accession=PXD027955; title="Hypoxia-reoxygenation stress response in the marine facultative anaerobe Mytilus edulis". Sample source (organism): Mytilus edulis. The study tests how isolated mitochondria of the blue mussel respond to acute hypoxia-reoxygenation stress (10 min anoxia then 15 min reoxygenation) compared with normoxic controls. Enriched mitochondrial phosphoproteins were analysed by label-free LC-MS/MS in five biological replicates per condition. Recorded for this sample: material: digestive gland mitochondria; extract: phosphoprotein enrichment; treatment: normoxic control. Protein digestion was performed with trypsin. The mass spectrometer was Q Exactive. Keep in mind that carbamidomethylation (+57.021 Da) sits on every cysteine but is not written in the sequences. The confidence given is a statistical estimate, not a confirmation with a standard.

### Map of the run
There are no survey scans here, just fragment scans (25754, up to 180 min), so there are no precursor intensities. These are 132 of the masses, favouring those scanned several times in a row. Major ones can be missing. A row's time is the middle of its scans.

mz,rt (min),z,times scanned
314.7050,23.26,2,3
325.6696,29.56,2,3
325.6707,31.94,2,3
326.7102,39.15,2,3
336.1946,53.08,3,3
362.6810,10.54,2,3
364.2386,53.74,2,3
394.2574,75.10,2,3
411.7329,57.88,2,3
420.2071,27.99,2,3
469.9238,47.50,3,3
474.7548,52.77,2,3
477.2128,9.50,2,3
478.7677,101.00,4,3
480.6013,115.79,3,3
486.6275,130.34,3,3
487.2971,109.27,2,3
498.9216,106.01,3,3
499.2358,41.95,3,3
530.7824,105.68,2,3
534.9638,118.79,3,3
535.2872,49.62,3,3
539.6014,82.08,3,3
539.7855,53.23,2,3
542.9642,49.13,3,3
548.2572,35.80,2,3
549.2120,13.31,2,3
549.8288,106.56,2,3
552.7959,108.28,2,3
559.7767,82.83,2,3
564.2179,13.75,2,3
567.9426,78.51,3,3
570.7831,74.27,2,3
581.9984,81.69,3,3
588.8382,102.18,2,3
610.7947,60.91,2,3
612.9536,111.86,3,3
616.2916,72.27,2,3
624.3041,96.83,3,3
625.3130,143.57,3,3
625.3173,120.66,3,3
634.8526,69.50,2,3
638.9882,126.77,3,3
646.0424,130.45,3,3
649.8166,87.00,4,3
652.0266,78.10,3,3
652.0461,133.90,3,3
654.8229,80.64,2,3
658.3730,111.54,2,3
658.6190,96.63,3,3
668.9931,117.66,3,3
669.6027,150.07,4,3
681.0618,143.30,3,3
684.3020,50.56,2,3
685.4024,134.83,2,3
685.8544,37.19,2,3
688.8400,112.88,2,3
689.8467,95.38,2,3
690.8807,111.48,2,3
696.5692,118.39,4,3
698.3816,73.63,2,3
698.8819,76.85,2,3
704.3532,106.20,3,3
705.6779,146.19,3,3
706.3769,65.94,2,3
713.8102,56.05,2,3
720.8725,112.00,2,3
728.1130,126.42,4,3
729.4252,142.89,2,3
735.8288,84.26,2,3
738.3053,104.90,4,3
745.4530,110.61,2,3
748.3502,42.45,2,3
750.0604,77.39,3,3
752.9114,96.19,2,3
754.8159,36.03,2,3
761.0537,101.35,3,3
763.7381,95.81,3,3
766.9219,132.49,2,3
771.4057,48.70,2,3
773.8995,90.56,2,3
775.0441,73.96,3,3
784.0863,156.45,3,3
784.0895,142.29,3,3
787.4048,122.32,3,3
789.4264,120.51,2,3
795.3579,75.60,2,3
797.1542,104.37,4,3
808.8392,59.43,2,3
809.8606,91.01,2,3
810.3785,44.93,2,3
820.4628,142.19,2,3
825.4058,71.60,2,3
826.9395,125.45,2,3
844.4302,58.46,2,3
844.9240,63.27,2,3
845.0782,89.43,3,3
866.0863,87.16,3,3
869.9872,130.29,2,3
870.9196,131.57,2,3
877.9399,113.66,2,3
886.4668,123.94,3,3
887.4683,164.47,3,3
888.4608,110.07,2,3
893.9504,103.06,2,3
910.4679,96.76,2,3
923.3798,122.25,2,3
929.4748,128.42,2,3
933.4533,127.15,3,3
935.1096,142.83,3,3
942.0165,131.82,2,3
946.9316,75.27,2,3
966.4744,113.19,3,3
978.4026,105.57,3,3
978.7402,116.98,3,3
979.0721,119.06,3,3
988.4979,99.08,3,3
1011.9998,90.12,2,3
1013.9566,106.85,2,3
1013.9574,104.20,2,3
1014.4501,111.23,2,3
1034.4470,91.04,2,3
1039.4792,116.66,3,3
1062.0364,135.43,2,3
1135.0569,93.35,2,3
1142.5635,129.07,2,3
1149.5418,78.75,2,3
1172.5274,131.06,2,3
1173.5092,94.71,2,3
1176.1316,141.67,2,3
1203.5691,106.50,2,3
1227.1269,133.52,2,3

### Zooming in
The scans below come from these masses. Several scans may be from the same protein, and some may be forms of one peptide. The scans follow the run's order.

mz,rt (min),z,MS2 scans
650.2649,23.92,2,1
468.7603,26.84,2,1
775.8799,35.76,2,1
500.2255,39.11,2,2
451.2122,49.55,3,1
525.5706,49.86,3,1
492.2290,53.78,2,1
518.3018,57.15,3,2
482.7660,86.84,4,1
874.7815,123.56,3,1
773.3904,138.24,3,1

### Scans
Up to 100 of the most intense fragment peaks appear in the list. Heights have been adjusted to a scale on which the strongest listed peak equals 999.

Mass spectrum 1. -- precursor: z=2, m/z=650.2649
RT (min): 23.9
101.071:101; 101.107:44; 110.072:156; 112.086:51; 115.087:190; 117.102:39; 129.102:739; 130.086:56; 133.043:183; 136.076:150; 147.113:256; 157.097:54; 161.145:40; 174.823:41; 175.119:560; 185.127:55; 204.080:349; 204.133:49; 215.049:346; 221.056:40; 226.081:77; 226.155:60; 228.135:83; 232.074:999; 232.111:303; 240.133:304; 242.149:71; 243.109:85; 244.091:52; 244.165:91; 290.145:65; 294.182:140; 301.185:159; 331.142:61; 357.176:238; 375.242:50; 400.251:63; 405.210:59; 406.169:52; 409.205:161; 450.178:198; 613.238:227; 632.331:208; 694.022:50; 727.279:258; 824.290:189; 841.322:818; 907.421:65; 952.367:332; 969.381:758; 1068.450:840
Leading candidate: ACVQNNYCDR
Certainty: 99%
Next best: nothing close
Peaks accounted for: 175.119 = y1 | 290.145 = y2 | 450.178 = y3 | 613.238 = y4 | 727.279 = y5 | 841.322 = y6 | 969.381 = y7 | 1068.450 = y8 | 232.074 = b2 | 331.142 = b3 | 824.290 = y6-NH3 | 204.080 = a2 | 228.135 = int VQ | 243.109 = int QN | 101.071 = imm(Q) | 112.086 = imm(R-NH3) | 133.043 = imm(C(cam)) | 136.076 = imm(Y)

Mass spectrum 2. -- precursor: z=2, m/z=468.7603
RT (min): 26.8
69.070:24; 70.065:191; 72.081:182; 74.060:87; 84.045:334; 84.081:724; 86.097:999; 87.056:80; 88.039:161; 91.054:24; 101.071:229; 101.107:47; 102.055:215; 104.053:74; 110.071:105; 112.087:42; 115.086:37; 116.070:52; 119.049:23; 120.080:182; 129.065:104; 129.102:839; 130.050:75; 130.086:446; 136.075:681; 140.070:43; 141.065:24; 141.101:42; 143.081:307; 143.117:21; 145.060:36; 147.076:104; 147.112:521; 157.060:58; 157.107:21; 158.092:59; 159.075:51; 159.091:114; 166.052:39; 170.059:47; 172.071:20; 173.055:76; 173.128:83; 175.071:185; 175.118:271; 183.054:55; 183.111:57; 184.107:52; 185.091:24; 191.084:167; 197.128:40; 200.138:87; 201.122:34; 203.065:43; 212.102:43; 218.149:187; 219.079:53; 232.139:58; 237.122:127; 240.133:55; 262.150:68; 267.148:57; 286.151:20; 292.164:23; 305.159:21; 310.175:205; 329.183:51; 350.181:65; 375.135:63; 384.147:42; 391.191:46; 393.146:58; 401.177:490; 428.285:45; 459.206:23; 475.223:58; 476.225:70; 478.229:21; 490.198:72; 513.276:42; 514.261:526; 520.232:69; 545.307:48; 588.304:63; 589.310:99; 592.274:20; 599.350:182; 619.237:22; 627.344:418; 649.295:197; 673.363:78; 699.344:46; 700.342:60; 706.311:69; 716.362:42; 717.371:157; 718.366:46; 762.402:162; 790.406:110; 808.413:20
Leading candidate: REDIIYK
Certainty: 95%
Next best: nothing close
Peaks accounted for: 147.112 = y1 | 310.175 = y2 | 286.151 = b2 | 401.177 = b3 | 514.261 = b4 | 627.344 = b5 | 790.406 = b6 | 129.102 = y1-H2O | 130.086 = y1-NH3 | 292.164 = y2-H2O | 762.402 = y6-H2O | 384.147 = b3-NH3 | 599.350 = a5 | 84.045 = imm(E-H2O) | 84.081 = imm(K-NH3) | 86.097 = imm(L/I) | 88.039 = imm(D) | 101.107 = imm(K) | 102.055 = imm(E) | 112.087 = imm(R-NH3) | 136.075 = imm(Y)

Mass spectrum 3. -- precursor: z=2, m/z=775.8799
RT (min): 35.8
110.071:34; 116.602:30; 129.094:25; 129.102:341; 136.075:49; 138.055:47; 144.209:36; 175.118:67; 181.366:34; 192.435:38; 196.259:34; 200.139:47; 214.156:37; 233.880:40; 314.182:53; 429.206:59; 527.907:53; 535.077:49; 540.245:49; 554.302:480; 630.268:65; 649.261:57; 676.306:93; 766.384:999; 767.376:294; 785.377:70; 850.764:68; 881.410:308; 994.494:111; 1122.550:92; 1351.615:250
Leading candidate: AKNDQIDPDHLER
Certainty: 99%
Next best: nothing close
Peaks accounted for: 175.118 = y1 | 554.302 = y4 | 766.384 = y6 | 881.410 = y7 | 994.494 = y8 | 1122.550 = y9 | 1351.615 = y11 | 676.306 = y11²⁺ | 200.139 = b2 | 314.182 = b3 | 429.206 = b4 | 785.377 = b7 | 540.245 = b5-NH3 | 767.376 = precursor-NH3²⁺ | 110.071 = imm(H)

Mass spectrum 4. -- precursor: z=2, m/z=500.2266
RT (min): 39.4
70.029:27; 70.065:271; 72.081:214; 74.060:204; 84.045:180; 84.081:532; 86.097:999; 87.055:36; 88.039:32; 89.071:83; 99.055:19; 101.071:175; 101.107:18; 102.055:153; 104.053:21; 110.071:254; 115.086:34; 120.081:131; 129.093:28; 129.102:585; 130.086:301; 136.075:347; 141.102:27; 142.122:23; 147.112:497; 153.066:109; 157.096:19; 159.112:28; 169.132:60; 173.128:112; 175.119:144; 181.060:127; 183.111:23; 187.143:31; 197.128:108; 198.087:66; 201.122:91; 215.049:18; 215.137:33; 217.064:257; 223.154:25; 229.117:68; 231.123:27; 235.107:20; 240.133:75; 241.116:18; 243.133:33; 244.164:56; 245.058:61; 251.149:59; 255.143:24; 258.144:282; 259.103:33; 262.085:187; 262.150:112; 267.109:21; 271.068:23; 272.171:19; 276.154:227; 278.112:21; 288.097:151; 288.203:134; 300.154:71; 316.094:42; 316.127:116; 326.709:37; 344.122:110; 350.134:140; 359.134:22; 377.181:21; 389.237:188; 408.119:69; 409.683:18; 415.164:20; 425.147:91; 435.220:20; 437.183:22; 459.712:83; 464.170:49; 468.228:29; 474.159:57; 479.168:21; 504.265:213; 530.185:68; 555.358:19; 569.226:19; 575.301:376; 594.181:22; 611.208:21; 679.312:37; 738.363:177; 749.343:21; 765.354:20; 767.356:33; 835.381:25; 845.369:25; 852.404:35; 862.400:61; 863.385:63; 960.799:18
Leading candidate: M[Oxidation]NYADIEK
Certainty: 99%
Next best: nothing close
Peaks accounted for: 147.112 = y1 | 276.154 = y2 | 389.237 = y3 | 504.265 = y4 | 575.301 = y5 | 738.363 = y6 | 852.404 = y7 | 262.085 = b2 | 425.147 = b3 | 611.208 = b5 | 129.102 = y1-H2O | 130.086 = y1-NH3 | 258.144 = y2-H2O | 835.381 = y7-NH3 | 198.087 = b2-CH4SO | 245.058 = b2-NH3 | 408.119 = b3-NH3 | 594.181 = b5-NH3 | 468.228 = precursor-CH4SO²⁺ | 300.154 = int ADI | 350.134 = int YAD | 84.045 = imm(E-H2O) | 84.081 = imm(K-NH3) | 86.097 = imm(L/I) | 87.055 = imm(N) | 88.039 = imm(D) | 101.107 = imm(K) | 102.055 = imm(E) | 104.053 = imm(M) | 136.075 = imm(Y)

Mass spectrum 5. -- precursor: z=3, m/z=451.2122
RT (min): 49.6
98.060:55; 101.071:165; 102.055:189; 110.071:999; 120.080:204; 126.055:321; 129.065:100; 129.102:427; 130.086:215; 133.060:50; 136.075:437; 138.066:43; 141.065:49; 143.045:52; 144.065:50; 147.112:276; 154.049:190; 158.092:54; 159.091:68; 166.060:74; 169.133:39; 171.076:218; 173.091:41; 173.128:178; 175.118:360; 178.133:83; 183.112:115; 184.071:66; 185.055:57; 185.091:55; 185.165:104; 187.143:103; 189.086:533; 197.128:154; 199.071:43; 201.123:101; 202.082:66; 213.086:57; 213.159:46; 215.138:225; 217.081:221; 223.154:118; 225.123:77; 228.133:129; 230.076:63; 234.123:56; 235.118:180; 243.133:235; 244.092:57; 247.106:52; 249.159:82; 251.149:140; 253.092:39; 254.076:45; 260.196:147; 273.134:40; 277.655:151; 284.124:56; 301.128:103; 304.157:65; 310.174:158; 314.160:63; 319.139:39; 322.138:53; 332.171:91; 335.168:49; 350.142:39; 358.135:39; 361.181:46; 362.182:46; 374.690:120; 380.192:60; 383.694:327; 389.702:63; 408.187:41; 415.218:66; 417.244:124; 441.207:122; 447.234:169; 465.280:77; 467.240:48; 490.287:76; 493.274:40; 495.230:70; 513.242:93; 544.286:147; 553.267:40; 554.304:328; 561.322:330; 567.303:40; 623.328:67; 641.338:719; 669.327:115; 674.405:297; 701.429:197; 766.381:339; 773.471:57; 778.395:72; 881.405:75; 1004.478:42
Compared with scan 3, the neutral mass is about 199.13 Da lighter. Recurring here: scan 3's y1, y4, y6 and y7. Moved by the same mass: that scan's b4 to 230.076 (b2 here).
Leading candidate: NDQIDPDHLER
Certainty: 99%
Next best: nothing close
Peaks accounted for: 175.118 = y1 | 304.157 = y2 | 417.244 = y3 | 554.304 = y4 | 277.655 = y4²⁺ | 669.327 = y5 | 335.168 = y5²⁺ | 766.381 = y6 | 383.694 = y6²⁺ | 881.405 = y7 | 441.207 = y7²⁺ | 332.171 = y8³⁺ | 230.076 = b2 | 358.135 = b3 | 158.092 = y1-NH3 | 374.690 = y6-H2O²⁺ | 553.267 = y9-NH3²⁺ | 202.082 = a2 | 350.142 = int PDH | 362.182 = int HLE-H2O | 380.192 = int HLE | 101.071 = imm(Q) | 102.055 = imm(E) | 110.071 = imm(H)

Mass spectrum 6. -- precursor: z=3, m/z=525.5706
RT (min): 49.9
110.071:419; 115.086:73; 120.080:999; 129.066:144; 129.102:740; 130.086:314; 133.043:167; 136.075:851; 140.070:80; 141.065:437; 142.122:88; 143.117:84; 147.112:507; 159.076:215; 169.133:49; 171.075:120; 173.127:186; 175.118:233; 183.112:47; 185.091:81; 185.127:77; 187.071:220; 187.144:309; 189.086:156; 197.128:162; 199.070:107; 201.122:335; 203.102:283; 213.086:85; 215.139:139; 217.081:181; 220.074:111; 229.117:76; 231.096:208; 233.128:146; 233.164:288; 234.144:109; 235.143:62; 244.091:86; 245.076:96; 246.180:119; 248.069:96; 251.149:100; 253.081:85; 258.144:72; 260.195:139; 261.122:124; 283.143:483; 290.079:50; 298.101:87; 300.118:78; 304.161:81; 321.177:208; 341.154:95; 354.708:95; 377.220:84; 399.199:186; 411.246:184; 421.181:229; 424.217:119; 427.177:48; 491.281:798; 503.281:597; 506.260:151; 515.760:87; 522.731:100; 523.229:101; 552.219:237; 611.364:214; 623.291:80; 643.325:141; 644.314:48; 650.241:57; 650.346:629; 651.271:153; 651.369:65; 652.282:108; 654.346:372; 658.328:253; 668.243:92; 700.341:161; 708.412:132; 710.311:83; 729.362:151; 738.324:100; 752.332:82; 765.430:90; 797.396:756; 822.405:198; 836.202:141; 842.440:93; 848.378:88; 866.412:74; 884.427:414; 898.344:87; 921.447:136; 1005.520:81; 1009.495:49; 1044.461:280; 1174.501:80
Leading candidate: ADLTECSPGHEMVK isolated at M+1
Certainty: 99%
Next best: nothing close
Peaks accounted for: 147.112 = y1 | 246.180 = y2 | 377.220 = y3 | 506.260 = y4 | 643.325 = y5 | 700.341 = y6 | 797.396 = y7 | 399.199 = y7²⁺ | 884.427 = y8 | 1044.461 = y9 | 522.731 = y9²⁺ | 187.071 = b2 | 129.102 = y1-H2O | 130.086 = y1-NH3 | 866.412 = y8-H2O | 159.076 = a2 | 421.181 = int PGHE | 552.219 = int PGHEM | 110.071 = imm(H) | 133.043 = imm(C(cam)) | 523.229 = y9²⁺ iso1

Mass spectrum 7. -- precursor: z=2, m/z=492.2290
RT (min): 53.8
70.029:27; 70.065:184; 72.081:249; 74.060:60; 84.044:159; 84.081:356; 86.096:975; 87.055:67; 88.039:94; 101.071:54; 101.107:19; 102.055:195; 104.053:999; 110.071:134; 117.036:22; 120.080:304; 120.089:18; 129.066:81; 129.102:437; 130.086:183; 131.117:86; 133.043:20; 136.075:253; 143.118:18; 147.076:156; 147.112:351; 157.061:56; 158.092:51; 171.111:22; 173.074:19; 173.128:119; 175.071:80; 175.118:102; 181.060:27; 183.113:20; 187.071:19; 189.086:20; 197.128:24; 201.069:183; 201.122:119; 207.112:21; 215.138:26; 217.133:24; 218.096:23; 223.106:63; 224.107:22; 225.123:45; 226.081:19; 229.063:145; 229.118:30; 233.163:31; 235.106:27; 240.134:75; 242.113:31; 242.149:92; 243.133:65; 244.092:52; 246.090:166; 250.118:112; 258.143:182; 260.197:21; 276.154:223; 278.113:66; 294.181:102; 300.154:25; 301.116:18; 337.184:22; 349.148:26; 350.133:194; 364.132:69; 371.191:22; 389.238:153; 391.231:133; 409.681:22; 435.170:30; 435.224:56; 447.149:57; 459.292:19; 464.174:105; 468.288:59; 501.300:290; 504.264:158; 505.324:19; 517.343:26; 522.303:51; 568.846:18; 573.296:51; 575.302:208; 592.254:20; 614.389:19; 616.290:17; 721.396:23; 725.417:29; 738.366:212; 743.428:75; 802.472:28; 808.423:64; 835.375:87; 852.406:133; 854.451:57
Against scan 4, this peptide measures about 16.00 Da lighter. Shared peaks include that scan's y1, y2, y3, y4, y5, y6 and y7. Shifted by that mass: scan 4's b2 to 246.090.
Leading candidate: MNYADIEK
Certainty: 99%
Next best: nothing close
Peaks accounted for: 147.112 = y1 | 276.154 = y2 | 389.238 = y3 | 504.264 = y4 | 575.302 = y5 | 738.366 = y6 | 852.406 = y7 | 246.090 = b2 | 129.102 = y1-H2O | 130.086 = y1-NH3 | 258.143 = y2-H2O | 835.375 = y7-NH3 | 229.063 = b2-NH3 | 218.096 = a2 | 187.071 = int AD | 201.122 = int DI-CO | 207.112 = int YA-CO | 215.138 = int IE-CO | 225.123 = int IE-H2O | 229.118 = int DI | 235.106 = int YA | 243.133 = int IE | 250.118 = int NY-CO | 278.113 = int NY | 300.154 = int ADI | 349.148 = int NYA | 350.133 = int YAD | 464.174 = int NYAD | 84.044 = imm(E-H2O) | 84.081 = imm(K-NH3) | 86.096 = imm(L/I) | 87.055 = imm(N) | 88.039 = imm(D) | 101.107 = imm(K) | 102.055 = imm(E) | 104.053 = imm(M) | 136.075 = imm(Y)

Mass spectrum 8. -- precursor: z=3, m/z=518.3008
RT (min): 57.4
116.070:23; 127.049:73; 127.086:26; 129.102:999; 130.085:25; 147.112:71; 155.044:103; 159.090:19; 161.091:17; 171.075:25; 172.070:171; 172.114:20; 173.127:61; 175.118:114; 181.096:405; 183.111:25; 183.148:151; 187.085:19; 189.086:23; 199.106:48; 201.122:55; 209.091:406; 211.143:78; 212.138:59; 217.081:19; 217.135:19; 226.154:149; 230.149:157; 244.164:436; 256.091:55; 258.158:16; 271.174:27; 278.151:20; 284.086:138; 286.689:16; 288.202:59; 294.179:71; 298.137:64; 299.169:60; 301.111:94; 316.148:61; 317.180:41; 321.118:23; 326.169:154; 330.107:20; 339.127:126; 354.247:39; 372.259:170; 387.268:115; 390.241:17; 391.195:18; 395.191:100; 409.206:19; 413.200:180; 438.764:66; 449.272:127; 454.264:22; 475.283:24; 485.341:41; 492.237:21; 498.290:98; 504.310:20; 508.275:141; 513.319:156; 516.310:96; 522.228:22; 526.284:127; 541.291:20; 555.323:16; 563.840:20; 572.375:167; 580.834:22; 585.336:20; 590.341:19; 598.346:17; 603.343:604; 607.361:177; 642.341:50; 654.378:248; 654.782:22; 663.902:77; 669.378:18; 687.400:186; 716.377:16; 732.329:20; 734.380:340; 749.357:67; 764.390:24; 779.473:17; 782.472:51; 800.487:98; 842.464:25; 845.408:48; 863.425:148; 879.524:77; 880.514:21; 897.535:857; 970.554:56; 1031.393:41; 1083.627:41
Leading candidate: EPISTKPLDSIKPK
Certainty: 99%
Next best: nothing close
Peaks accounted for: 147.112 = y1 | 244.164 = y2 | 372.259 = y3 | 485.341 = y4 | 572.375 = y5 | 286.689 = y5²⁺ | 687.400 = y6 | 800.487 = y7 | 897.535 = y8 | 449.272 = y8²⁺ | 513.319 = y9²⁺ | 563.840 = y10²⁺ | 607.361 = y11²⁺ | 663.902 = y12²⁺ | 475.283 = y13³⁺ | 129.102 = y1-H2O | 130.085 = y1-NH3 | 226.154 = y2-H2O | 354.247 = y3-H2O | 782.472 = y7-H2O | 879.524 = y8-H2O | 880.514 = y8-NH3 | 504.310 = y9-H2O²⁺ | 555.323 = y10-NH3²⁺ | 598.346 = y11-H2O²⁺ | 209.091 = b2-H2O | 409.206 = b4-H2O | 199.106 = a2 | 298.137 = int LDS-H2O | 299.169 = int STK-H2O | 316.148 = int LDS | 317.180 = int STK | 326.169 = int PLD | 413.200 = int PLDS | 454.264 = int KPLD | 526.284 = int PLDSI | 654.378 = int PLDSIK

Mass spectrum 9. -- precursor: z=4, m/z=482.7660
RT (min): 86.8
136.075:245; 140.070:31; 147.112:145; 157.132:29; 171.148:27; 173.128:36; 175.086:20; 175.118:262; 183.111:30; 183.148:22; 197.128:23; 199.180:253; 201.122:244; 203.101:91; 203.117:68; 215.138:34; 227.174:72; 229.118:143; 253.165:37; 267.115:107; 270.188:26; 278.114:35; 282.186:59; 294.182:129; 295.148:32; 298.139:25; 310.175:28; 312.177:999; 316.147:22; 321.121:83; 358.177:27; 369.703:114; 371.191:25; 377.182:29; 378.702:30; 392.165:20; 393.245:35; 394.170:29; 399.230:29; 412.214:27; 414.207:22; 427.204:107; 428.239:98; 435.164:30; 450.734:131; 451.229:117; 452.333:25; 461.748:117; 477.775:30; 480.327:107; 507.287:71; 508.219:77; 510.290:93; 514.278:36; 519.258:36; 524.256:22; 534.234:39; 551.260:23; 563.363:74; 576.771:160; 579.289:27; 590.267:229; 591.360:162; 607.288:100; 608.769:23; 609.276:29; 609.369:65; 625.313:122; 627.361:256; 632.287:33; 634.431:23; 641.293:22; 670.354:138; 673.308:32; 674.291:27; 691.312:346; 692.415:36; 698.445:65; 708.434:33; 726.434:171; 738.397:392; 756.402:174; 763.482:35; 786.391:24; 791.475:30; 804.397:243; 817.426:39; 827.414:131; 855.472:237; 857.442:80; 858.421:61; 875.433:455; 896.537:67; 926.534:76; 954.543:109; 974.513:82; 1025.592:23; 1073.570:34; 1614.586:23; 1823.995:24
Leading candidate: VEIRPIM[Oxidation]VVALTYDHR
Certainty: 99%
Next best: nothing close
Peaks accounted for: 175.118 = y1 | 312.177 = y2 | 427.204 = y3 | 590.267 = y4 | 691.312 = y5 | 804.397 = y6 | 875.433 = y7 | 1073.570 = y9 | 229.118 = b2 | 708.434 = b6 | 855.472 = b7 | 428.239 = b7²⁺ | 954.543 = b8 | 477.775 = b8²⁺ | 295.148 = y2-NH3 | 673.308 = y5-H2O | 674.291 = y5-NH3 | 786.391 = y6-H2O | 791.475 = b7-CH4SO | 201.122 = a2 | 197.128 = int LT-H2O | 215.138 = int LT | 358.177 = int PIM[Oxidation] | 399.230 = int EIR | 480.327 = int IRPI | 514.278 = int RPIM[Oxidation] | 136.075 = imm(Y)

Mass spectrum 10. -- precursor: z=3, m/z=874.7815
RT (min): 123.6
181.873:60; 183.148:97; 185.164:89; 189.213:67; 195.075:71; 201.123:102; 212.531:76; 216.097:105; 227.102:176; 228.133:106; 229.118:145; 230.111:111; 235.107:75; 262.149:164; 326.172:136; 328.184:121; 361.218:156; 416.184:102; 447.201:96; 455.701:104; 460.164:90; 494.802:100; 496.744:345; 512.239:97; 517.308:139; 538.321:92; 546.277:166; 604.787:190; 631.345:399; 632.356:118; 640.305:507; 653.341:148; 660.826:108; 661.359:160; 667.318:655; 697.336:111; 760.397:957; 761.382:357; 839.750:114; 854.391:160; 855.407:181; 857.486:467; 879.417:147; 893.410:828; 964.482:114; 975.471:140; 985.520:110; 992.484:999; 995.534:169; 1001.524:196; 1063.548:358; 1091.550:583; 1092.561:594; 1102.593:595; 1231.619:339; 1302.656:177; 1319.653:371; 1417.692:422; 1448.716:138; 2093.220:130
Leading candidate: FREAYPEVVIDAETQLENGVVSR isolated at M+1
Certainty: 99%
Next best: nothing close
Peaks accounted for: 262.149 = y2 | 361.218 = y3 | 517.308 = y5 | 631.345 = y6 | 760.397 = y7 | 1001.524 = y9 | 1102.593 = y10 | 1231.619 = y11 | 1302.656 = y12 | 1417.692 = y13 | 667.318 = b5 | 893.410 = b7 | 992.484 = b8 | 496.744 = b8²⁺ | 1091.550 = b9 | 546.277 = b9²⁺ | 1319.653 = b11 | 964.482 = a8 | 1063.548 = a9 | 201.123 = int EV-CO | 227.102 = int PE | 229.118 = int EV | 230.111 = int TQ | 235.107 = int AY | 326.172 = int PEV | 328.184 = int EVV | 538.321 = int PEVVI | 1092.561 = b9 iso1

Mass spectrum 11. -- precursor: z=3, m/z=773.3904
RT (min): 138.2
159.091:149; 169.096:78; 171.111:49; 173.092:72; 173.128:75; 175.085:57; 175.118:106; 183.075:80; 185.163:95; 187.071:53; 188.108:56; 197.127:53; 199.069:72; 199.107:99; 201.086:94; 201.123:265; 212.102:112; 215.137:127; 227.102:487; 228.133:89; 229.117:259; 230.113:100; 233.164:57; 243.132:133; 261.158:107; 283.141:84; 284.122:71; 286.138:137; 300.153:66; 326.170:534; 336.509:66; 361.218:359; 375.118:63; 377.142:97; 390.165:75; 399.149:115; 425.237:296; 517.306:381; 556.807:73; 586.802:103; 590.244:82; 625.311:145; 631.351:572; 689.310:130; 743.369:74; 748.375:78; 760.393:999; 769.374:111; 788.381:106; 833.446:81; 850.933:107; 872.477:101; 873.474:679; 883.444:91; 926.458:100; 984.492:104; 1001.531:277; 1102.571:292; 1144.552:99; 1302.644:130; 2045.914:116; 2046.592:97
Leading candidate: EAYPEVVIDAETQLENGVVSR
Certainty: 99%
Next best: nothing close
Peaks accounted for: 175.118 = y1 | 361.218 = y3 | 517.306 = y5 | 631.351 = y6 | 760.393 = y7 | 873.474 = y8 | 1001.531 = y9 | 1102.571 = y10 | 201.086 = b2 | 590.244 = b5 | 689.310 = b6 | 788.381 = b7 | 743.369 = y7-NH3 | 183.075 = b2-H2O | 883.444 = b8-H2O | 173.092 = a2 | 187.071 = int DA | 199.107 = int PE-CO | 201.123 = int EV-CO | 212.102 = int TQ-H2O | 215.137 = int LE-CO | 227.102 = int PE | 229.117 = int EV | 230.113 = int TQ | 243.132 = int LE | 300.153 = int IDA | 326.170 = int PEV | 390.165 = int YPE | 425.237 = int PEVV

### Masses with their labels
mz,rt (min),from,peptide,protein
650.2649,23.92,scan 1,ACVQNNYCDR,Uncharacterized protein (A0A8S3Q620)
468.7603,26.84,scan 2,REDIIYK,Uncharacterized protein (A0A8S3Q620)
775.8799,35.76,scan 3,AKNDQIDPDHLER,Uncharacterized protein (A0A8S3Q620)
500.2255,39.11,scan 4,M[Oxidation]NYADIEK,"Dihydrolipoyllysine-residue succinyltransferase component of 2-oxoglutarate dehydrogenase complex, mitochondrial (A0A8S3TBG8)"
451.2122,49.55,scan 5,NDQIDPDHLER,Uncharacterized protein (A0A8S3Q620)
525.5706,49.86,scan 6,ADLTECSPGHEMVK isolated at M+1,Uncharacterized protein (A0A8S3Q620)
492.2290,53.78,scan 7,MNYADIEK,"Dihydrolipoyllysine-residue succinyltransferase component of 2-oxoglutarate dehydrogenase complex, mitochondrial (A0A8S3TBG8)"
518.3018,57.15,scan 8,EPISTKPLDSIKPK,"Dihydrolipoyllysine-residue succinyltransferase component of 2-oxoglutarate dehydrogenase complex, mitochondrial (A0A8S3TBG8)"
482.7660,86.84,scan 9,VEIRPIM[Oxidation]VVALTYDHR,"Dihydrolipoyllysine-residue succinyltransferase component of 2-oxoglutarate dehydrogenase complex, mitochondrial (A0A8S3TBG8)"
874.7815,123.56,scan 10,FREAYPEVVIDAETQLENGVVSR isolated at M+1,Uncharacterized protein (A0A8S3Q620)
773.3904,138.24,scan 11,EAYPEVVIDAETQLENGVVSR,Uncharacterized protein (A0A8S3Q620)

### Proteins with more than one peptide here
- Scans 1, 2, 3, 5, 6, 10 and 11: 7 peptides of Uncharacterized protein (MEDL_5060, A0A8S3Q620). These scans cover residues 18-31, 100-109, 226-238, 336-342 and 347-369 of its 482 residues.
- Scans 4, 7, 8 and 9: 3 peptides of Dihydrolipoyllysine-residue succinyltransferase component of 2-oxoglutarate dehydrogenase complex, mitochondrial (MEDL_41700, A0A8S3TBG8). These scans cover residues 210-223, 353-360 and 425-440 of its 468 residues.